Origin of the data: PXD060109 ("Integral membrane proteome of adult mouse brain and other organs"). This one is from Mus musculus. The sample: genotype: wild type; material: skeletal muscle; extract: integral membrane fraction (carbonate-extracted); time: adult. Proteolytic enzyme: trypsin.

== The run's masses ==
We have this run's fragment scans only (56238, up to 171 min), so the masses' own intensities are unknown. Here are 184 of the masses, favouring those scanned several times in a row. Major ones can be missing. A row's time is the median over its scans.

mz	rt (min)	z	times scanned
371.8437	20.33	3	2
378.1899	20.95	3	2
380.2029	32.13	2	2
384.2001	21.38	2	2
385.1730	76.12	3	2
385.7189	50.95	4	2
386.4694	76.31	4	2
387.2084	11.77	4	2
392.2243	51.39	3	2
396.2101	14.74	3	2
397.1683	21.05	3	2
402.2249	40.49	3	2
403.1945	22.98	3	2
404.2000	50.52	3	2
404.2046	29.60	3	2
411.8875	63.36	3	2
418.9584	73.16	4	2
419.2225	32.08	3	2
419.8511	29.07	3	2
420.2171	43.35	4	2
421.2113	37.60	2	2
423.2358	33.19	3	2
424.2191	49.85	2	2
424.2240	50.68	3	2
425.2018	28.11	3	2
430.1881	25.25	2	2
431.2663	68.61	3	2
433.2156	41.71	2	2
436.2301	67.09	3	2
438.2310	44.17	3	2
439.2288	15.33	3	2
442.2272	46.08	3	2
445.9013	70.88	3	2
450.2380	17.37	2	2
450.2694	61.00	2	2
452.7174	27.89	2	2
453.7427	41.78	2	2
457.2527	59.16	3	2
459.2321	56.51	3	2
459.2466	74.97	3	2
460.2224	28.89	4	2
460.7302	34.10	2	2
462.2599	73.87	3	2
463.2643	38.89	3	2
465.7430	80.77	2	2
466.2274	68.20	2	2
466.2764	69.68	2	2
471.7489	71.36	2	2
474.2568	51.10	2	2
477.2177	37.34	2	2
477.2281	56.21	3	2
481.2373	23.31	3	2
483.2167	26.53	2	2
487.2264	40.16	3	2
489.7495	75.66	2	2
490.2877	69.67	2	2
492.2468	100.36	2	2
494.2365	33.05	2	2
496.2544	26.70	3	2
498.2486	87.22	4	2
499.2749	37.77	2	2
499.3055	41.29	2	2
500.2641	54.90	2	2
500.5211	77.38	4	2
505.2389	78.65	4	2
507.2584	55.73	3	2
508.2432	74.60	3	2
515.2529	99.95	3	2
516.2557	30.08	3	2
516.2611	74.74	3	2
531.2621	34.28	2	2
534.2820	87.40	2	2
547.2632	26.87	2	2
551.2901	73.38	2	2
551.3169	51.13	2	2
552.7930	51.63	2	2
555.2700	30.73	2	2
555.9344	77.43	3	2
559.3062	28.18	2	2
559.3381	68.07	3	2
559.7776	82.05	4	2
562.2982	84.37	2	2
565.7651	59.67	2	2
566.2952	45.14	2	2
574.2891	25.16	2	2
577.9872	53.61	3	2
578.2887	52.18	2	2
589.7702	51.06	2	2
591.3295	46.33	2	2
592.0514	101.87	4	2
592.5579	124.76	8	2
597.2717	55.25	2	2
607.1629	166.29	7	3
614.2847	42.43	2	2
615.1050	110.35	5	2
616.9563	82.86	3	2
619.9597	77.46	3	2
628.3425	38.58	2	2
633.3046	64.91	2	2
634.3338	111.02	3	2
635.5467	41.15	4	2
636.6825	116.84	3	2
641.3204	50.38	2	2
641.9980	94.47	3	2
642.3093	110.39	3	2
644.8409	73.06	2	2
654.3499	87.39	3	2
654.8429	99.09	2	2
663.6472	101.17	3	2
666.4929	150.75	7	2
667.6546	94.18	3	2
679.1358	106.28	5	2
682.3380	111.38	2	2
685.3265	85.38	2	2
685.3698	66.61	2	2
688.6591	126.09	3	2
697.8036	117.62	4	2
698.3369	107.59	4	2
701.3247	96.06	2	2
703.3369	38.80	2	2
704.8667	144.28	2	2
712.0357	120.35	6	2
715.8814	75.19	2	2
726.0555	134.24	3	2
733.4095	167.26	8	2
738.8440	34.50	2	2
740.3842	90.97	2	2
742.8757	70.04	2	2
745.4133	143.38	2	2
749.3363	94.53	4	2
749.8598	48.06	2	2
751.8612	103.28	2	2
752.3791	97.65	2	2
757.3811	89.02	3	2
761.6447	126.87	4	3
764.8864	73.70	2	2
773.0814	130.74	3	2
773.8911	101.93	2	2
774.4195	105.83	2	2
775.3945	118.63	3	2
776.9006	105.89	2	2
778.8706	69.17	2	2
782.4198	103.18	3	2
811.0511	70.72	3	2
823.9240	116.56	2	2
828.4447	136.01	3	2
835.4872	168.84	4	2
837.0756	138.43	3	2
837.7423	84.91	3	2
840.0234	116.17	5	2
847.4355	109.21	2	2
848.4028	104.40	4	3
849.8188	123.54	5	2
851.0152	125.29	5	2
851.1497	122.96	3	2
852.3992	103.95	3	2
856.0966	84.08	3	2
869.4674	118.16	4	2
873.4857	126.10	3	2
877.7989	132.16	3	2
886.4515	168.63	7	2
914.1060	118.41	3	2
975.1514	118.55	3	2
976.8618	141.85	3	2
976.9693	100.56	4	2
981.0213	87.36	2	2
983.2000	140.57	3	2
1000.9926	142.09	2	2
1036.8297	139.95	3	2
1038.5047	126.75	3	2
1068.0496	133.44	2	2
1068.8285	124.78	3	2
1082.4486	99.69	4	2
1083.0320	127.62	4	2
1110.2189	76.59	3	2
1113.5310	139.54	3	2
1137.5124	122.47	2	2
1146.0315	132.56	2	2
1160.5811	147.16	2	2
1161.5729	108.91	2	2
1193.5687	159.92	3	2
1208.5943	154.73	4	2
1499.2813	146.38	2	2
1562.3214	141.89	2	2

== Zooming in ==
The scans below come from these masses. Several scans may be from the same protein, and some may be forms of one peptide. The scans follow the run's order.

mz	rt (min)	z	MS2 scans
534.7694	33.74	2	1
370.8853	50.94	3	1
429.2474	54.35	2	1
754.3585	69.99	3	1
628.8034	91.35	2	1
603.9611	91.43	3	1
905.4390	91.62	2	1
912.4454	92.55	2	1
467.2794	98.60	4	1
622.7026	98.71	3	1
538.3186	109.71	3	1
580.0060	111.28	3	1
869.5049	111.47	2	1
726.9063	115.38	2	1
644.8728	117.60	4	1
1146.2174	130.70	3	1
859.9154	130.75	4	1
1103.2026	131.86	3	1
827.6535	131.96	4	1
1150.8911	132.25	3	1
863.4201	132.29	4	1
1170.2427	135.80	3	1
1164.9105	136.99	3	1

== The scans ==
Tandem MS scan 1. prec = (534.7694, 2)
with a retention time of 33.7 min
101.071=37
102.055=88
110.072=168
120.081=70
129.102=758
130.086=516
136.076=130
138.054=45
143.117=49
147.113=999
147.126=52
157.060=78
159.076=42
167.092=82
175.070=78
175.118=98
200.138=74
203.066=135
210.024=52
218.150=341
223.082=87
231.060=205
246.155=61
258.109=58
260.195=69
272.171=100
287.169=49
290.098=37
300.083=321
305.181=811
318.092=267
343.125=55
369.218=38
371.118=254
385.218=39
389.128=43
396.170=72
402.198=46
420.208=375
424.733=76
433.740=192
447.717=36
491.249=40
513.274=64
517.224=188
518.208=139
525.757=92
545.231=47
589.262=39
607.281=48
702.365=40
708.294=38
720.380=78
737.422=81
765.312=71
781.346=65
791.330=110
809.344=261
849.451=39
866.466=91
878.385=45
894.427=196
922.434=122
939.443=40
Possible sequences:
* SDEGRYTIK, 99%
Interpreted peaks: imm(E) 102.055, y1-H2O 129.102, y1-NH3 130.086, imm(Y) 136.076, y1 147.113, a2 175.070, b2 203.066, y2 260.195, y6(2+) 369.218, b4-H2O 371.118, b4 389.128, b7-H2O(2+) 396.170, y7-H2O(2+) 424.733, y7(2+) 433.740, y8(2+) 491.249, prec-H2O(2+) 525.757, b5 545.231, b6 708.294, y6 737.422, a7 781.346, b7-H2O 791.330, b7 809.344, y7-NH3 849.451, y7 866.466, a8 894.427, b8 922.434

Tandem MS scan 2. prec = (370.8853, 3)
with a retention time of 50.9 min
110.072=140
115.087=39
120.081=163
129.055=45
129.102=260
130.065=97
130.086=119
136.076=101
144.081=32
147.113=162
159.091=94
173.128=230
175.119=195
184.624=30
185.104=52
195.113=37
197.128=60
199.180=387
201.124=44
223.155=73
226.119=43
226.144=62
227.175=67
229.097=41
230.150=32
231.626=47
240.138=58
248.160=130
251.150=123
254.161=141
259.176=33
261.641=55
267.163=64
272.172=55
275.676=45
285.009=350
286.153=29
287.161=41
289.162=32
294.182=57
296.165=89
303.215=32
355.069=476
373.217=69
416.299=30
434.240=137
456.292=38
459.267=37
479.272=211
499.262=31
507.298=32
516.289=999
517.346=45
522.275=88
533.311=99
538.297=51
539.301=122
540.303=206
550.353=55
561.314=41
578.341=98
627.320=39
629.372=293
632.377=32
Possible sequences:
* PRPQVVWTK, 99%
Interpreted peaks: y1-H2O 129.102, y1-NH3 130.086, y1 147.113, imm(W) 159.091, y2-H2O 230.150, b4-NH3(2+) 231.626, b4(2+) 240.138, y2 248.160, b2 254.161, y3 434.240, b4 479.272, y8(2+) 507.298, y4 533.311, b5-NH3 561.314, b5 578.341, y5 632.377

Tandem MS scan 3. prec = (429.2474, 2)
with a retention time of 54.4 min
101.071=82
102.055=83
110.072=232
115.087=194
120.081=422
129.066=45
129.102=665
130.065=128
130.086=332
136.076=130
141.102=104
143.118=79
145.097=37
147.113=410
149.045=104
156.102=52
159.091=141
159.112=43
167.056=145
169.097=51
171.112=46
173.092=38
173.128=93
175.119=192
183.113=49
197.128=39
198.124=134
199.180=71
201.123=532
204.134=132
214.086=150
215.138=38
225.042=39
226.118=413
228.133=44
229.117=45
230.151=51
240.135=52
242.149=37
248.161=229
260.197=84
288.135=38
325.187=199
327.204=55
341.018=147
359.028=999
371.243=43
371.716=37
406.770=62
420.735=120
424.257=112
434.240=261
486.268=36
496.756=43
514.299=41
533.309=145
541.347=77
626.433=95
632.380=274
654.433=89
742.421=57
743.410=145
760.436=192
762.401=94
Relative to scan 2, the neutral mass is about 253.15 Da lighter. Shared peaks include that scan's y1, y2, y3, y4 and y5. Moved by the same mass: that scan's b4 to 226.118 (b2 here), b5 to 325.187 (b3 here).
Possible sequences:
* PQVVWTK, 99%
Interpreted peaks: imm(Q) 101.071, y1-H2O 129.102, y1-NH3 130.086, y1 147.113, imm(W) 159.091, a2 198.124, b2 226.118, y2-H2O 230.151, y2 248.161, b3 325.187, int. QVV 327.204, y6-H2O(2+) 371.716, prec-NH3(2+) 420.735, b4 424.257, y3 434.240, int. VVWT 486.268, y4 533.309, y5 632.380, y6-H2O 742.421, y6-NH3 743.410, y6 760.436

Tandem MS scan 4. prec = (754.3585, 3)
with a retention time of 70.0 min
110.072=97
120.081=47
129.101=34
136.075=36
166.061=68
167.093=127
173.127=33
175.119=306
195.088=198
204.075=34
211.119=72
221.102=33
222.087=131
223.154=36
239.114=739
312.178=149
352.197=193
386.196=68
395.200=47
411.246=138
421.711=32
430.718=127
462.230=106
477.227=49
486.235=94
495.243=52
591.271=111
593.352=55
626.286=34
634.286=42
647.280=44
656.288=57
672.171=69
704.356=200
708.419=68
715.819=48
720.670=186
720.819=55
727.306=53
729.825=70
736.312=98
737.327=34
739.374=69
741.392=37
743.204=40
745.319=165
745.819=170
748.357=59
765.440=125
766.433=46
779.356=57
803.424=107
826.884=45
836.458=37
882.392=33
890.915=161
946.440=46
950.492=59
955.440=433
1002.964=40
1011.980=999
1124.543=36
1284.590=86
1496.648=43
Possible sequences:
* THIEQRPDC(cam)SSFVIESAER, 99%
Interpreted peaks: imm(H) 110.072, imm(F) 120.081, y1 175.119, a2 211.119, b2-H2O 221.102, b2 239.114, b3 352.197, y4 462.230, y5 591.271, y11-NH3(2+) 634.286, b11-H2O(2+) 647.280, b11(2+) 656.288, y6 704.356, y18(3+) 720.670, b12-H2O(2+) 720.819, b12(2+) 729.825, prec-H2O(3+) 748.357, b13(2+) 779.356, y7 803.424, y14(2+) 826.884, y15(2+) 890.915, y16-H2O(2+) 946.440, y8 950.492, y16(2+) 955.440, y17-H2O(2+) 1002.964, y17(2+) 1011.980, y11 1284.590

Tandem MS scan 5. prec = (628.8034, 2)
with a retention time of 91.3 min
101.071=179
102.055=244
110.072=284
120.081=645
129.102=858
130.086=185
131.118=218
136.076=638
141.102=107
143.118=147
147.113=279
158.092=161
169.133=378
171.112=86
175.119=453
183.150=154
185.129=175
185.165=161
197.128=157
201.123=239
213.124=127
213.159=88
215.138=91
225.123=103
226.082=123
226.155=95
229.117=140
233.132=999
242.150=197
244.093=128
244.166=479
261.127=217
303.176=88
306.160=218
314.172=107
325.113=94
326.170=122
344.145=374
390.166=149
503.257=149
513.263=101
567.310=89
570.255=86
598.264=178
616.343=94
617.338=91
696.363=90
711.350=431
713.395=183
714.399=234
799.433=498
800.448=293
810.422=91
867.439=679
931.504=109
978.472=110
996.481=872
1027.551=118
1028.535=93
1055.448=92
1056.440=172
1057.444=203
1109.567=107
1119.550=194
Possible sequences:
* M(ox)IEGVLYEMR, 99%
Interpreted peaks: imm(E) 102.055, imm(Y) 136.076, y1-NH3 158.092, y1 175.119, b2-CH4SO 197.128, a2 233.132, b2 261.127, y2 306.160, b3-CH4SO 326.170, b3 390.166, y4 598.264, y5 711.350, y6 810.422, y7 867.439, y8-H2O 978.472, y8 996.481, y9 1109.567
Apparently also in the isolation window: AYTGREFDDLPLAEQR/3 at m/z 627.64, with y2 303.176, y4 503.257, y5 616.343, y6 713.395, b9 1055.448

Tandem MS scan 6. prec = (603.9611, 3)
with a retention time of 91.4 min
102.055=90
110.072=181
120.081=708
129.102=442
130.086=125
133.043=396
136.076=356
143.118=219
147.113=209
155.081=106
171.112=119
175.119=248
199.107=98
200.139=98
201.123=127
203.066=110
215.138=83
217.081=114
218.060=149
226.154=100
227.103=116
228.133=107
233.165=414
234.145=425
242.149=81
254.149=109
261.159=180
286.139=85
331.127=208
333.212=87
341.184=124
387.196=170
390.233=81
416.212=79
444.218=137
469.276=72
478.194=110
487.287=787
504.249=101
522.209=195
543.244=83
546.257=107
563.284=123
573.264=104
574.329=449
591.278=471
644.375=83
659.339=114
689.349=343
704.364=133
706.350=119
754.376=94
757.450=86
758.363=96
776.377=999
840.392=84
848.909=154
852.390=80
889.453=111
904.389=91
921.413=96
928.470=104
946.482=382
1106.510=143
Possible sequences:
* IFSENIC(cam)GLSDSPGVSK, 99%
Interpreted peaks: imm(E) 102.055, imm(F) 120.081, y1-H2O 129.102, y1-NH3 130.086, imm(C(cam)) 133.043, int. GL-CO 143.118, y1 147.113, int. PG 155.081, int. GL 171.112, int. NI-CO 200.139, int. LS 201.123, int. SD 203.066, int. SE 217.081, int. C(cam)G 218.060, int. NI 228.133, a2 233.165, y2 234.145, int. PGV 254.149, b2 261.159, int. SEN 331.127, y3 333.212, int. SPGV 341.184, y4 390.233, y5-H2O 469.276, int. FSEN 478.194, y5 487.287, a5 563.284, b5-H2O 573.264, y6 574.329, b5 591.278, y7 689.349, b6 704.364, y8-H2O 758.363, y8 776.377, y16-NH3(2+) 840.392, y16(2+) 848.909, y9 889.453, b8-NH3 904.389, b8 921.413, y10-H2O 928.470, y10 946.482, y11 1106.510

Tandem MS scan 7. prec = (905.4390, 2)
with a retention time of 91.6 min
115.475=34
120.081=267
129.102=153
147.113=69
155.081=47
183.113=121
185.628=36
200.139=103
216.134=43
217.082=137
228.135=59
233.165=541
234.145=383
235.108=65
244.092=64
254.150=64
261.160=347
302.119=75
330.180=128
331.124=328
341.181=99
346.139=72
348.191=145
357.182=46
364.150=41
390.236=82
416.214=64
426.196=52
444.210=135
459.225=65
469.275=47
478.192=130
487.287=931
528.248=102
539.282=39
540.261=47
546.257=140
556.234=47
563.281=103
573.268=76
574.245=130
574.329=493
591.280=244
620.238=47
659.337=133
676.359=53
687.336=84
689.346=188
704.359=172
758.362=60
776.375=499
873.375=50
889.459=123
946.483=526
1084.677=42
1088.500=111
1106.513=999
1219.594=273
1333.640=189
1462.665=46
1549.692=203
The same neutral mass as scan 6, in a different charge state and at about the same time. The peaks in common include that scan's y2, y4, y5, y7, y8, y9, y10 and y11.
Possible sequences:
* IFSENIC(cam)GLSDSPGVSK, 99%
Interpreted peaks: imm(F) 120.081, y1-H2O 129.102, y1 147.113, int. PG 155.081, int. NI-CO 200.139, y2-H2O 216.134, int. SE 217.082, int. NI 228.135, a2 233.165, y2 234.145, int. FS 235.108, int. EN 244.092, int. PGV 254.150, b2 261.160, b3-H2O 330.180, int. SEN 331.124, int. SPGV 341.181, int. FSE-H2O 346.139, b3 348.191, int. FSE 364.150, y4 390.236, int. SENI 444.210, b4-H2O 459.225, y5-H2O 469.275, int. FSEN 478.192, y5 487.287, a5 563.281, b5-H2O 573.268, b5-NH3 574.245, b5 591.280, b6-NH3 687.336, y7 689.346, b6 704.359, y8-H2O 758.362, y8 776.375, y9 889.459, y10 946.483, y11-H2O 1088.500, y11 1106.513, y12 1219.594, y13 1333.640

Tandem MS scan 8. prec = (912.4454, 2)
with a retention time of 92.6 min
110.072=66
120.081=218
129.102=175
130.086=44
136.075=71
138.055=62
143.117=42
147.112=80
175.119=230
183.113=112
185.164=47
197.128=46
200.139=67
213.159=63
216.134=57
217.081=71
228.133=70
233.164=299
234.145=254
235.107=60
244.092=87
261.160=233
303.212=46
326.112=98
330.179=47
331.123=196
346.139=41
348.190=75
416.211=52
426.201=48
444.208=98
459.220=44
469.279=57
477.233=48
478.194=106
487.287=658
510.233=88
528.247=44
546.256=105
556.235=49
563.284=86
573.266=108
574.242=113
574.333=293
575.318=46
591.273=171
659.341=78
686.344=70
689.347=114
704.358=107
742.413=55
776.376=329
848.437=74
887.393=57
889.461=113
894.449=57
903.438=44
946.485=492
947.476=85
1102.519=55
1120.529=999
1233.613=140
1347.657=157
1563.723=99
Against scan 7, the neutral mass is about 14.01 Da heavier. The peaks in common include that scan's b6, y1, y2, y5, y7, y8, y9 and y10. Shifted by that mass: scan 7's y11 to 1120.529, y12 to 1233.613, y13 to 1347.657.
Possible sequences:
* IFSENIC(pam)GLSDSPGVSK, 90%
Interpreted peaks: imm(F) 120.081, y1-H2O 129.102, y1-NH3 130.086, y1 147.112, int. NI-CO 200.139, y2-H2O 216.134, int. SE 217.081, int. NI 228.133, a2 233.164, y2 234.145, int. FS 235.107, int. EN 244.092, b2 261.160, b3-H2O 330.179, int. SEN 331.123, b3 348.190, int. SENI 444.208, b4-H2O 459.220, y5-H2O 469.279, b4 477.233, int. FSEN 478.194, y5 487.287, a5 563.284, b5-H2O 573.266, b5 591.273, b6-H2O 686.344, y7 689.347, b6 704.358, y8 776.376, y9 889.461, prec-H2O(2+) 903.438, y10 946.485, y11-H2O 1102.519, y11 1120.529, y12 1233.613, y13 1347.657, y15 1563.723

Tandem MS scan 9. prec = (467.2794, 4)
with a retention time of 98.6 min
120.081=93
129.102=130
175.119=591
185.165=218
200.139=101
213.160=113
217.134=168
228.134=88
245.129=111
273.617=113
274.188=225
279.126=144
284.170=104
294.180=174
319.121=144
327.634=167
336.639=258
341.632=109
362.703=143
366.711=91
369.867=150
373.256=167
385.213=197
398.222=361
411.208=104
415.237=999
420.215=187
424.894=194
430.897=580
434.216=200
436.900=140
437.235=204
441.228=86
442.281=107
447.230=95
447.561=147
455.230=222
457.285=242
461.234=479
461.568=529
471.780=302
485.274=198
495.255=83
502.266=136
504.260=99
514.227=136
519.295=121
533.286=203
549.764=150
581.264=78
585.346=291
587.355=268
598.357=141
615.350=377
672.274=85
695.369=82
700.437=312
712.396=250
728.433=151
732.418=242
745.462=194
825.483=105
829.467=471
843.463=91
Possible sequences:
* KVGEALNLVIPFQGKPR, 99%
Interpreted peaks: imm(F) 120.081, y1 175.119, y6(2+) 366.711, y7(2+) 415.237, y4 457.285, y8(2+) 471.780, b5 485.274, y5 585.346, b6 598.357, b7-NH3 695.369, b7 712.396, y6 732.418, b8 825.483, y7 829.467

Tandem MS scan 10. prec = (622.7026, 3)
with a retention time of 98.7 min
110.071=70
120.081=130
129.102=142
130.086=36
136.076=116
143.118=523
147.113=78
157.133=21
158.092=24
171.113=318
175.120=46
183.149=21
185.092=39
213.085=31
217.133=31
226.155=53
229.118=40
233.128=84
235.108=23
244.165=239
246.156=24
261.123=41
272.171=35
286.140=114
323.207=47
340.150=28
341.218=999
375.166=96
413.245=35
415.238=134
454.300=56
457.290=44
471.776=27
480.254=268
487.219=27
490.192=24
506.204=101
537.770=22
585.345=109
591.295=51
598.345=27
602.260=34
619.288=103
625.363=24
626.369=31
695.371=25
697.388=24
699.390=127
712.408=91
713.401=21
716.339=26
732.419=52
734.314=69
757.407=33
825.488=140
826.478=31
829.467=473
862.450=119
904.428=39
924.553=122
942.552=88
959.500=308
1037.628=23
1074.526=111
Same neutral mass as scan 9, in a different charge state and at about the same time. Shared peaks include that scan's b8, y1, y4, y5, y6, y7, y7(2+) and y8(2+).
Possible sequences:
* KVGEALNLVIPFQGKPR, 99%
Interpreted peaks: imm(F) 120.081, y1-NH3 158.092, y1 175.120, y2 272.171, int. VGE 286.140, int. LNL 341.218, b8(2+) 413.245, y7(2+) 415.238, y4 457.290, y8(2+) 471.776, y5 585.345, b6 598.345, y11-NH3(2+) 626.369, b7-NH3 695.371, b7 712.408, y6 732.419, b8 825.488, y7 829.467, b9 924.553, y8 942.552, b10 1037.628

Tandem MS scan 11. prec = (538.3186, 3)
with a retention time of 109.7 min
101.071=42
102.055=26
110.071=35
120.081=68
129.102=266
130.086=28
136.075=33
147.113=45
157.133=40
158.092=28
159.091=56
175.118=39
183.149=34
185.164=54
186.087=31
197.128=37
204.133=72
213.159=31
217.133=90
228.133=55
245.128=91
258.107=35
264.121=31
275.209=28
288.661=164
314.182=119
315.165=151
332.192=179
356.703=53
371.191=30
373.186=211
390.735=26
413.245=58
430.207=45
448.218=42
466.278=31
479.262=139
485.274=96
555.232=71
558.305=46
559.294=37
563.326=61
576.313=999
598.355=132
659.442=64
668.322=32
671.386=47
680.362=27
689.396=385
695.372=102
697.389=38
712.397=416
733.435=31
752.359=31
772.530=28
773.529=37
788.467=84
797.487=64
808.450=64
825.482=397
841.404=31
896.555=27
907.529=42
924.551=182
Against scan 10, the neutral mass is about 253.15 Da lighter. The peaks in common include scan 10's b6, b7, b8, b8(2+) and b9. Shifted by that mass, divided by the ion's charge: scan 10's y4 to 204.133 (y2 here), y5 to 332.192 (y3 here), y6 to 479.262 (y4 here), y7 to 576.313 (y5 here), y7(2+) to 288.661 (y5(2+) here).
Possible sequences:
* KVGEALNLVIPFQGK, 99%
Interpreted peaks: imm(Q) 101.071, imm(E) 102.055, imm(F) 120.081, y1-H2O 129.102, y1-NH3 130.086, y1 147.113, int. QG-CO 158.092, int. LV-CO 185.164, int. QG 186.087, y2 204.133, int. LV 213.159, int. PF-CO 217.133, int. LN 228.133, int. PF 245.128, int. GEA 258.107, y5(2+) 288.661, y3-H2O 314.182, y3-NH3 315.165, y3 332.192, b7(2+) 356.703, int. GEAL 371.191, int. PFQ 373.186, b8(2+) 413.245, int. PFQG 430.207, y4 479.262, b5 485.274, y5 576.313, b6 598.355, y6 689.396, b7-NH3 695.372, b7 712.397, y7 788.467, a8 797.487, b8-NH3 808.450, b8 825.482, a9 896.555, b9-NH3 907.529, b9 924.551

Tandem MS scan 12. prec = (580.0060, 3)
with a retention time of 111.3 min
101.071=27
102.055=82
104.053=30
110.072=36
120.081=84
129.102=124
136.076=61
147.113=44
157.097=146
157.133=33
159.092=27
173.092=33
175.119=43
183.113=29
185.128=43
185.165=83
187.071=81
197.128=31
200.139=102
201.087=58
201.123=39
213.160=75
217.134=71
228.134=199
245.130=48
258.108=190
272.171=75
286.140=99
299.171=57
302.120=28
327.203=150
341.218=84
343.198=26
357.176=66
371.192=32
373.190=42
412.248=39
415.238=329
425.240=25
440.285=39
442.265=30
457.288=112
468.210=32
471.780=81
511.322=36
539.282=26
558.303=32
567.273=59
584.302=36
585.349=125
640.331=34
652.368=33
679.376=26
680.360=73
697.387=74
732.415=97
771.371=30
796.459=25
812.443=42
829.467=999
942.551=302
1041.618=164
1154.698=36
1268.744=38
Against scan 10, this peptide measures about 128.09 Da lighter. Recurring here: scan 10's y2, y4, y5, y6, y7, y7(2+), y8 and y8(2+). Shifted by that mass: that scan's b8 to 697.387 (b7 here), b9 to 796.459 (b8 here).
Possible sequences:
* VGEALNLVIPFQGKPR, 99%
Interpreted peaks: imm(Q) 101.071, imm(E) 102.055, imm(F) 120.081, a2 129.102, b2 157.097, int. AL-CO 157.133, int. EA-CO 173.092, y1 175.119, int. AL 185.128, int. LV-CO 185.165, int. GE 187.071, int. LN-CO 200.139, int. EA 201.087, int. LV 213.160, int. PF-CO 217.134, int. LN 228.134, int. PF 245.130, int. GEA 258.108, y2 272.171, b3 286.140, int. ALN 299.171, int. NLV 327.203, int. LNL 341.218, b4 357.176, int. GEAL 371.192, int. PFQ 373.190, y7(2+) 415.238, int. LNLV 440.285, y4 457.288, y8(2+) 471.780, int. PFQGK 558.303, b6-NH3 567.273, b6 584.302, y5 585.349, b7-H2O 679.376, b7-NH3 680.360, b7 697.387, y6 732.415, b8 796.459, y7-NH3 812.443, y7 829.467, y8 942.551, y9 1041.618, y10 1154.698, y11 1268.744

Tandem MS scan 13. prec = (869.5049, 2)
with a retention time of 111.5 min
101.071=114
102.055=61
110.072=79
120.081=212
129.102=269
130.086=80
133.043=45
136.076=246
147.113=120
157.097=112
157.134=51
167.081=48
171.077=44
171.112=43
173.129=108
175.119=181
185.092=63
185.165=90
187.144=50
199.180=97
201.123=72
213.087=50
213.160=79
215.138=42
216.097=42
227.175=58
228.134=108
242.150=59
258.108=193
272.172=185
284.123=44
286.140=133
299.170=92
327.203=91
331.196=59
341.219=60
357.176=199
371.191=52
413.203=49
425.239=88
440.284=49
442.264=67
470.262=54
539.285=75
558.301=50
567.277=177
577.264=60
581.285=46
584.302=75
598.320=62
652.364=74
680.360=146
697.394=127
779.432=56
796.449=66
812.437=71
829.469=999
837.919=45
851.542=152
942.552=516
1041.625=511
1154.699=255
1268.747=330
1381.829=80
Same neutral mass as scan 12, at another charge and at about the same time. Recurring here: scan 12's b8, y1, y2, y7, y8, y9, y10 and y11.
Possible sequences:
* VGEALNLVIPFQGKPR, 99%
Interpreted peaks: imm(Q) 101.071, imm(E) 102.055, imm(F) 120.081, a2 129.102, b2 157.097, y1 175.119, int. LV-CO 185.165, int. LV 213.160, int. LN 228.134, int. GEA 258.108, y2 272.172, b3 286.140, int. ALN 299.170, int. NLV 327.203, int. LNL 341.219, b4 357.176, int. GEAL 371.191, int. LNLV 440.284, a5 442.264, b5 470.262, int. PFQGK 558.301, b6-NH3 567.277, b6 584.302, b7-NH3 680.360, b7 697.394, b8-NH3 779.432, b8 796.449, y7-NH3 812.437, y7 829.469, y8 942.552, y9 1041.625, y10 1154.699, y11 1268.747, y12 1381.829

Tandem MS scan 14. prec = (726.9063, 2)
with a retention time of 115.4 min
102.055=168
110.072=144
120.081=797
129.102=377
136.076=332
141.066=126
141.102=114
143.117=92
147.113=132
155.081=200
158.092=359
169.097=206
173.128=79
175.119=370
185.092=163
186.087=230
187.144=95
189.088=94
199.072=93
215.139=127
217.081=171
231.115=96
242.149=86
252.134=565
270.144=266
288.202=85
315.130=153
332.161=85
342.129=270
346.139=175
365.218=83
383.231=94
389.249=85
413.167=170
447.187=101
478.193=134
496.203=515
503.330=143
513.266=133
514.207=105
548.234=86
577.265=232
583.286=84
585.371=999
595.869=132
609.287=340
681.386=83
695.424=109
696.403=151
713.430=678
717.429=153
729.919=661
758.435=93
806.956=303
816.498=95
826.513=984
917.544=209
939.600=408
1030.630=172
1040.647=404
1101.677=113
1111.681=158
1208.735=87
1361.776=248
Possible sequences:
* (fo)-SEPATLLQPVTIR, 85%
Interpreted peaks: imm(E) 102.055, int. PA-CO 141.102, y1-NH3 158.092, int. PA 169.097, y1 175.119, int. TL-CO 187.144, int. TL 215.139, a2 217.081, int. LQ 242.149, int. PAT-H2O 252.134, int. PAT 270.144, y2 288.202, b3 342.129, int. PATL 383.231, y3 389.249, b4 413.167, b5-H2O 496.203, b5 514.207, y5 585.371, y11-H2O(2+) 595.869, b6-H2O 609.287, y6-H2O 695.424, y6-NH3 696.403, y6 713.430, y7 826.513, y8 939.600, y9 1040.647, y10 1111.681, y11 1208.735

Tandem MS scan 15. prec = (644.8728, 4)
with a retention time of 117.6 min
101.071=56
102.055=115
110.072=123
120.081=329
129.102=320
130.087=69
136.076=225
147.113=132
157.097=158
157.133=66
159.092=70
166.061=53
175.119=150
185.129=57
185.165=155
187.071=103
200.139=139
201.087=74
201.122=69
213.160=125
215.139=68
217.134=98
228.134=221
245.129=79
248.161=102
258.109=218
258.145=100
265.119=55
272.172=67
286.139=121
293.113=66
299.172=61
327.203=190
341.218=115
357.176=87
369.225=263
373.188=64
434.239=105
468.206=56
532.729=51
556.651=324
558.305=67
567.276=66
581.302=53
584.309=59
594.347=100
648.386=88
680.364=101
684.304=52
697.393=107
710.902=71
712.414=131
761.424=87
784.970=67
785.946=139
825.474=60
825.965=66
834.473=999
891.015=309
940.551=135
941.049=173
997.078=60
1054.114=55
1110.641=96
Relative to scan 12, the neutral mass is about 838.47 Da heavier. Recurring here: that scan's b2, b3, b4, b6 and b7. Shifted by that mass, divided by the ion's charge: scan 12's y2 to 1110.641 (y9 here), y7(2+) to 834.473 (y14(2+) here), y8(2+) to 891.015 (y15(2+) here).
Possible sequences:
* VGEALNLVIPFQGKPRPQVVWTK, 99%
Interpreted peaks: imm(Q) 101.071, imm(E) 102.055, imm(F) 120.081, a2 129.102, y1-NH3 130.087, y1 147.113, b2 157.097, int. AL-CO 157.133, imm(W) 159.092, int. AL 185.129, int. LV-CO 185.165, int. GE 187.071, int. LN-CO 200.139, int. EA 201.087, int. LV 213.160, int. PF-CO 217.134, int. LN 228.134, int. PF 245.129, y2 248.161, int. GEA 258.109, a3 258.145, b3 286.139, int. ALN 299.172, int. NLV 327.203, int. LNL 341.218, b4 357.176, int. PFQ 373.188, y3 434.239, y14(3+) 556.651, int. PFQGK 558.305, b6-NH3 567.276, b6 584.309, y15(3+) 594.347, y11(2+) 648.386, b7-NH3 680.364, b7 697.393, y12(2+) 712.414, y13(2+) 785.946, y14-H2O(2+) 825.474, y14-NH3(2+) 825.965, y14(2+) 834.473, y15(2+) 891.015, y16(2+) 940.551, y16(2+) iso1 941.049, y18(2+) 1054.114, y9 1110.641

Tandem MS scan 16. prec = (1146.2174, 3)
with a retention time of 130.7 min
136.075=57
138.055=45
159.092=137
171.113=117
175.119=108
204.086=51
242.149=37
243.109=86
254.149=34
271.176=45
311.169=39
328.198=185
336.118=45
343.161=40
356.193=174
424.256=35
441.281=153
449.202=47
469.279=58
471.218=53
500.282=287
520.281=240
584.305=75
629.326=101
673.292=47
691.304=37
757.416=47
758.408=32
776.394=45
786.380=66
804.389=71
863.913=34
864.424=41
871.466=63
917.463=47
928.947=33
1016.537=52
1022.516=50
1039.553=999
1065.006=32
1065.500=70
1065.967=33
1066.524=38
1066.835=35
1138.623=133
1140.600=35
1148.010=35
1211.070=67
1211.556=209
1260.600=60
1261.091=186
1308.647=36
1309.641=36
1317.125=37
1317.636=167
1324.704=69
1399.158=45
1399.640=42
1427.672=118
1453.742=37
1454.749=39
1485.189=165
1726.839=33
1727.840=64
Possible sequences:
* IGAGGIDGYLVEYC(cam)LEGSEEWVPANKEPVER, 99%
Interpreted peaks: imm(Y) 136.075, imm(W) 159.092, b2 171.113, y1 175.119, b3 242.149, int. GAGG 243.109, a5 328.198, int. DGY 336.118, int. GGID 343.161, b5 356.193, a6 441.281, int. IDGY 449.202, b6 469.279, y4 500.282, y9(2+) 520.281, b7 584.305, y5 629.326, y6 757.416, a9 776.394, b9-H2O 786.380, b9 804.389, y15(2+) 863.913, y7 871.466, b10 917.463, b11 1016.537, y9-NH3 1022.516, y9 1039.553, y18(2+) 1065.006, y18(2+) iso1 1065.500, y10 1138.623, y20(2+) 1211.070, y21(2+) 1260.600, b13 1308.647, b13 iso1 1309.641, y22(2+) 1317.125, y11 1324.704, y12 1453.742, y12 iso1 1454.749, y15 1726.839, y15 iso1 1727.840

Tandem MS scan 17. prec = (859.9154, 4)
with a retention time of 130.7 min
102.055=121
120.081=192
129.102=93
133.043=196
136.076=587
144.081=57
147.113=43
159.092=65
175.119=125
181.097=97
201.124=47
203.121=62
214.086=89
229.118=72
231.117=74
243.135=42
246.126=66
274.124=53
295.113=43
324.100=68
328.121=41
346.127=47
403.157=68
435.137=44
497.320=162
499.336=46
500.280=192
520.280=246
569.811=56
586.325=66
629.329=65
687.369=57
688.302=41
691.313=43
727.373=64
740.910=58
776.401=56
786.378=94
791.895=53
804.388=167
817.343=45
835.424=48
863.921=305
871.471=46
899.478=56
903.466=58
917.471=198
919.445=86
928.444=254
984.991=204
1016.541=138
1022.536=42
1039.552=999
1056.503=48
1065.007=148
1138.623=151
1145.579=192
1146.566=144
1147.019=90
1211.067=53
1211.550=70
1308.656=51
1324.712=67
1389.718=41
The same neutral mass as scan 16, in a different charge state and at about the same time. Recurring here: that scan's y7, y9, y9(2+), y10, y11, y15(2+), y18(2+) and y20(2+).
Possible sequences:
* IGAGGIDGYLVEYC(cam)LEGSEEWVPANKEPVER, 99%
Interpreted peaks: imm(E) 102.055, imm(C(cam)) 133.043, imm(Y) 136.076, imm(W) 159.092, y1 175.119, int. ID-CO 201.124, int. ID 229.118, int. LE 243.135, int. C(cam)L-CO 246.126, int. C(cam)L 274.124, int. YC(cam) 324.100, int. SEE 346.127, y4 500.280, y9(2+) 520.280, y10(2+) 569.811, y5 629.329, y12(2+) 727.373, b9-H2O 786.378, y13(2+) 791.895, b9 804.388, y14(2+) 835.424, y15(2+) 863.921, y7 871.471, b10-H2O 899.478, b10 917.471, y16-H2O(2+) 919.445, y16(2+) 928.444, y17(2+) 984.991, b11 1016.541, y9-NH3 1022.536, y9 1039.552, y18-NH3(2+) 1056.503, y18(2+) 1065.007, y10 1138.623, b12 1145.579, y20(2+) 1211.067, b13 1308.656, y11 1324.712

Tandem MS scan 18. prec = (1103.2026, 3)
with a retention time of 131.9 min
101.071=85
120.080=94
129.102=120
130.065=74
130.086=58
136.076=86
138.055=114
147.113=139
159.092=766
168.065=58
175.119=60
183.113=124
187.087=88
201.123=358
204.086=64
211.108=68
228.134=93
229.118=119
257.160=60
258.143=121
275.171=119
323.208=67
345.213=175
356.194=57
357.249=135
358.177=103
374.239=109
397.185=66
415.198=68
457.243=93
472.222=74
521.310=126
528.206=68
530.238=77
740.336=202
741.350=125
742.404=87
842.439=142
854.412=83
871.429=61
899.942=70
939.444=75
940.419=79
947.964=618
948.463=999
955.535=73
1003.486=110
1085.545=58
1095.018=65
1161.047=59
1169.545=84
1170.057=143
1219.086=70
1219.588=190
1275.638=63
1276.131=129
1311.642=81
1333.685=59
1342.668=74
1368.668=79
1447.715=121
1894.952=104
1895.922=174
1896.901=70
Possible sequences:
* EVWGTNALVEWQPPKDDGNSEITGYFVQK, 99%
Interpreted peaks: imm(Q) 101.071, imm(F) 120.080, y1-H2O 129.102, y1-NH3 130.086, imm(Y) 136.076, y1 147.113, imm(W) 159.092, a2 201.123, b2-H2O 211.108, int. VQ 228.134, b2 229.118, y2-H2O 257.160, y2-NH3 258.143, y2 275.171, int. PPK 323.208, y3 374.239, b3-H2O 397.185, b3 415.198, b4 472.222, y4 521.310, b7-H2O 740.336, y7 842.439, b8-NH3 854.412, b8 871.429, y17-NH3(2+) 939.444, y17(2+) 947.964, y17(2+) iso1 948.463, y8 955.535, b18-NH3(2+) 1003.486, y20-NH3(2+) 1161.047, y20(2+) 1169.545, y21(2+) 1219.086, y21(2+) iso1 1219.588, y22(2+) 1275.638, y22(2+) iso1 1276.131, y12 1342.668, y17 1894.952

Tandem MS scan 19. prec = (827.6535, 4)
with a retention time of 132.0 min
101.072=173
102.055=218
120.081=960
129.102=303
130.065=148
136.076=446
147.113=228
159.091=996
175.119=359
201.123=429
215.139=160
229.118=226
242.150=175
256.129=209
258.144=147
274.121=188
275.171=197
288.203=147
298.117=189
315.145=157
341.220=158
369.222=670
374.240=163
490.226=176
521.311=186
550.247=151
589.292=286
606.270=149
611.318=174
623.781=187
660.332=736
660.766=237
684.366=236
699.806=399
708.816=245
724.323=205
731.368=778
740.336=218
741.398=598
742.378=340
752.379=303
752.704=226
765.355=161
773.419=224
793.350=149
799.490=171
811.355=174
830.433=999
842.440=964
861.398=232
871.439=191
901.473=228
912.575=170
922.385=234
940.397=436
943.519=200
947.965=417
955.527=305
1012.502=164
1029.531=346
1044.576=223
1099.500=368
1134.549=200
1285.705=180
The same neutral mass as scan 18, in a different charge state and at about the same time. Recurring here: that scan's b8, y1, y2, y3, y4, y7, y8 and y17(2+).
Possible sequences:
* EVWGTNALVEWQPPKDDGNSEITGYFVQK, 90%
Interpreted peaks: imm(Q) 101.072, a1 102.055, imm(F) 120.081, y1-H2O 129.102, imm(Y) 136.076, y1 147.113, imm(W) 159.091, a2 201.123, b2 229.118, y2-NH3 258.144, y2 275.171, y3 374.240, y4 521.311, y5 684.366, b7-H2O 740.336, y6 741.398, y7 842.440, b8 871.439, y17(2+) 947.965, y8 955.527

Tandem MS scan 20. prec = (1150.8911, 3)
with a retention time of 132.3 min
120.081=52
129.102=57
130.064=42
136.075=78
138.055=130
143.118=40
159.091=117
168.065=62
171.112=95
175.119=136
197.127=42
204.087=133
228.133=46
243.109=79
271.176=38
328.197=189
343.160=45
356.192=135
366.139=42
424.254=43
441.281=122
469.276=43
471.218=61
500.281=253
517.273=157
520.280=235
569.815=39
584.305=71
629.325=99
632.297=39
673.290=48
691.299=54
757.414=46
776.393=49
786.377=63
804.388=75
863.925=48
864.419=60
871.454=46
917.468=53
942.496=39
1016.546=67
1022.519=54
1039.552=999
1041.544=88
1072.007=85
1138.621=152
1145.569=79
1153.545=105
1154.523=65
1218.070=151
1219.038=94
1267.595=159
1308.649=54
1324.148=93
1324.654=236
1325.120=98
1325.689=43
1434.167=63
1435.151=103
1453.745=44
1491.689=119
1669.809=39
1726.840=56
Compared with scan 17, this peptide measures about 14.02 Da heavier. Shared peaks include scan 17's y4, y5, y7, y9, y9(2+), y10, y10(2+) and y15(2+). Moved by the same mass, divided by the ion's charge: scan 17's y18(2+) to 1072.007, y20(2+) to 1218.070.
Possible sequences:
* IGAGGIDGYLVEYC(pam)LEGSEEWVPANKEPVER, 70%
Interpreted peaks: imm(Y) 136.075, a2 143.118, imm(W) 159.091, b2 171.112, y1 175.119, int. VP 197.127, int. GGI 228.133, int. GAGG 243.109, a5 328.197, int. GGID 343.160, b5 356.192, a6 441.281, b6 469.276, y4 500.281, y9(2+) 520.280, y10(2+) 569.815, b7 584.305, y5 629.325, y6 757.414, a9 776.393, b9-H2O 786.377, b9 804.388, y15(2+) 863.925, y15(2+) iso1 864.419, y7 871.454, b10 917.468, y8 942.496, b11 1016.546, y9-NH3 1022.519, y9 1039.552, y18(2+) 1072.007, y10 1138.621, b12 1145.569, y19(2+) 1153.545, y20(2+) 1218.070, y21(2+) 1267.595, b13 1308.649, y22(2+) 1324.148, y22(2+) iso1 1324.654, y24(2+) 1434.167, y12 1453.745, y25(2+) 1491.689, y14 1669.809, y15 1726.840

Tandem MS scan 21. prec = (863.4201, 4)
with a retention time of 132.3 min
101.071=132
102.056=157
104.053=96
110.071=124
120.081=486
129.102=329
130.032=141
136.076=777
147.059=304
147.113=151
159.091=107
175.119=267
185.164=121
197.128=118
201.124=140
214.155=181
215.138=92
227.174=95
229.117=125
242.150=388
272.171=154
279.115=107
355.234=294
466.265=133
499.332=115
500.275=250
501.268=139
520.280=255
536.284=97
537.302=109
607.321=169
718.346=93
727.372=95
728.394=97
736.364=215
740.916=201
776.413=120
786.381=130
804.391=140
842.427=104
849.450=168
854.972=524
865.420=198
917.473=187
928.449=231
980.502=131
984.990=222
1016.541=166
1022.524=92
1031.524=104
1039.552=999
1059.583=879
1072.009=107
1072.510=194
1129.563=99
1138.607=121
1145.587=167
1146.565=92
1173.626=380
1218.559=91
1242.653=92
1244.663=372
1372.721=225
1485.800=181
Possible sequences:
* IGAGGIDGYLVEYC(cam)LEGSE(me)EWVPANKEPVER, 20%
* IGAGGIDGYLVE(me)YC(cam)LEGSEEWVPANKEPVER, 10%
The fragments leave the site open.
Interpreted peaks (best match): imm(E) 102.056, imm(Y) 136.076, imm(W) 159.091, y1 175.119, a3 214.155, b3 242.150, y4 500.275, y9(2+) 520.280, y12(2+) 727.372, b9-H2O 786.381, b9 804.391, y14(2+) 842.427, b10 917.473, b11 1016.541, y9-NH3 1022.524, y9 1039.552, y18(2+) 1072.009, y18(2+) iso1 1072.510, y10 1138.607, b12 1145.587

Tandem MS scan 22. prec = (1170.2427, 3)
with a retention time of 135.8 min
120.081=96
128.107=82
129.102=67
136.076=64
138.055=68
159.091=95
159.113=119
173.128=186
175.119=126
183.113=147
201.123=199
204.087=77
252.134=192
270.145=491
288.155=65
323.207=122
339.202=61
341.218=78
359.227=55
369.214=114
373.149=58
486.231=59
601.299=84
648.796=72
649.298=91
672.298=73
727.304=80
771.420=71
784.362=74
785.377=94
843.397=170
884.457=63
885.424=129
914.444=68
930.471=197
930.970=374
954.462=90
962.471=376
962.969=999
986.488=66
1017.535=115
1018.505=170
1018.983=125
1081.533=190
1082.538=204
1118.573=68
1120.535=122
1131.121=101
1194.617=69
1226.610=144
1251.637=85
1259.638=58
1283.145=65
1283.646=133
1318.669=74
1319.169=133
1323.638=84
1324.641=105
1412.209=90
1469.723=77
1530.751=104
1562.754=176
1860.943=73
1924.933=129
Possible sequences:
* VTSVGEDWAILVWEPPKYDGGQPVTGYLM(ox)ER, 90%
Interpreted peaks: imm(Y) 136.076, imm(W) 159.091, a2 173.128, y1 175.119, b2-H2O 183.113, b2 201.123, b3-H2O 270.145, b3 288.155, int. PPK 323.207, b4-H2O 369.214, int. DWA 373.149, int. DWAI 486.231, int. PPKYD 601.299, y6 784.362, y7 885.424, y17-CH4SO(2+) 930.471, y17-CH4SO(2+) iso1 930.970, y17(2+) 962.471, y9-CH4SO 1017.535, y9 1081.533, y9 iso1 1082.538, y12-CH4SO 1259.638, y12 1323.638, y12 iso1 1324.641

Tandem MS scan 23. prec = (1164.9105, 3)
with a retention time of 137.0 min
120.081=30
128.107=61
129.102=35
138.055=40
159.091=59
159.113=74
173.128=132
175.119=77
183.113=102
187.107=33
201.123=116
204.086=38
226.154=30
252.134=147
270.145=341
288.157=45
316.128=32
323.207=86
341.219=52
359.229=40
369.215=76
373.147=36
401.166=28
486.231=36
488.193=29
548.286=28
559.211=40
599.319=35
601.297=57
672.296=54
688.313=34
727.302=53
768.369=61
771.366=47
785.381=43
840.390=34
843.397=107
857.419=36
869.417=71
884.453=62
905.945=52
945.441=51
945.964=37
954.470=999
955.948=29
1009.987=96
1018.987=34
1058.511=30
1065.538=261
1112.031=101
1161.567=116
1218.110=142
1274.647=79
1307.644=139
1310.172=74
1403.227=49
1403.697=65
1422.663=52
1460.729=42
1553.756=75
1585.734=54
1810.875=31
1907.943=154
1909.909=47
Relative to scan 22, the neutral mass is about 16.00 Da lighter. Recurring here: that scan's b2, b3 and y1. Moved by the same mass, divided by the ion's charge: scan 22's y6 to 768.369, y7 to 869.417, y9 to 1065.538, y12 to 1307.644, y17(2+) to 954.470.
Possible sequences:
* VTSVGEDWAILVWEPPKYDGGQPVTGYLMER, 99%
Interpreted peaks: imm(W) 159.091, int. SV-CO 159.113, a2 173.128, y1 175.119, b2-H2O 183.113, int. SV 187.107, b2 201.123, int. PK 226.154, b3-H2O 270.145, b3 288.157, int. WE 316.128, int. PPK 323.207, b4-H2O 369.215, int. VGED 401.166, int. DWAI 486.231, y4 548.286, int. PPKYD 601.297, b7 688.313, y6 768.369, y15(2+) 857.419, y7 869.417, y16(2+) 905.945, b9 945.441, y17-NH3(2+) 945.964, y17(2+) 954.470, y18-H2O(2+) 1009.987, y18(2+) 1018.987, b10 1058.511, y9 1065.538, y19(2+) 1112.031, y20(2+) 1161.567, y21(2+) 1218.110, y22(2+) 1274.647, y12 1307.644, y23(2+) 1310.172, y24(2+) 1403.227, y13 1422.663, y25(2+) 1460.729, y27(2+) 1553.756, y14 1585.734, y16 1810.875, y17 1907.943

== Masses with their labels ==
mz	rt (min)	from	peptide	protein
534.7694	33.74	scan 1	SDEGRYTIK	Mybpc2
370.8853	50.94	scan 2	PRPQVVWTK	Mybpc2
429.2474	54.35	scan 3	PQVVWTK	Mybpc2
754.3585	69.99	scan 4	THIEQRPDC(cam)SSFVIESAER	Mybpc2
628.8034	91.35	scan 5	M(ox)IEGVLYEMR	Mybpc2
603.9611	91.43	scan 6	IFSENIC(cam)GLSDSPGVSK	Mybpc2
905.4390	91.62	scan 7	IFSENIC(cam)GLSDSPGVSK	Mybpc2
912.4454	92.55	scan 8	IFSENIC(pam)GLSDSPGVSK	Mybpc2
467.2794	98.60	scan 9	KVGEALNLVIPFQGKPR	Mybpc2
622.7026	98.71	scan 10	KVGEALNLVIPFQGKPR	Mybpc2
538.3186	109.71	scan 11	KVGEALNLVIPFQGK	Mybpc2
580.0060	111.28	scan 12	VGEALNLVIPFQGKPR	Mybpc2
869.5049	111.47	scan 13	VGEALNLVIPFQGKPR	Mybpc2
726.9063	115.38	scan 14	(fo)-SEPATLLQPVTIR	Mybpc2
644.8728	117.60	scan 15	VGEALNLVIPFQGKPRPQVVWTK	Mybpc2
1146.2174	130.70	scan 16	IGAGGIDGYLVEYC(cam)LEGSEEWVPANKEPVER	Mybpc2
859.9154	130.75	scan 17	IGAGGIDGYLVEYC(cam)LEGSEEWVPANKEPVER	Mybpc2
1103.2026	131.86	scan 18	EVWGTNALVEWQPPKDDGNSEITGYFVQK	Mybpc2
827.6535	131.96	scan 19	EVWGTNALVEWQPPKDDGNSEITGYFVQK	Mybpc2
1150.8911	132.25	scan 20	IGAGGIDGYLVEYC(pam)LEGSEEWVPANKEPVER (uncertain)	Mybpc2, if the peptide is right
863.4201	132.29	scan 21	IGAGGIDGYLVEYC(cam)LEGSE(me)EWVPANKEPVER (only a guess)	Mybpc2, if the peptide is right
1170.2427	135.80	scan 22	VTSVGEDWAILVWEPPKYDGGQPVTGYLM(ox)ER	Mybpc2
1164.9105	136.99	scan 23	VTSVGEDWAILVWEPPKYDGGQPVTGYLMER	Mybpc2

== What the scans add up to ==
- Scans 1, 2, 3, 4, 5, 6, 7, 8, 9, 10, 11, 12, 13, 14, 15, 16, 17, 18, 19, 22 and 23: 14 peptides of Myosin-binding protein C, fast-type (Mybpc2, Q5XKE0). These scans cover residues 587-614, 642-672, 698-707, 758-788, 815-827, 848-871, 938-966 and 1001-1017 of its 1136 residues. Scans 20 and 21 may belong here too.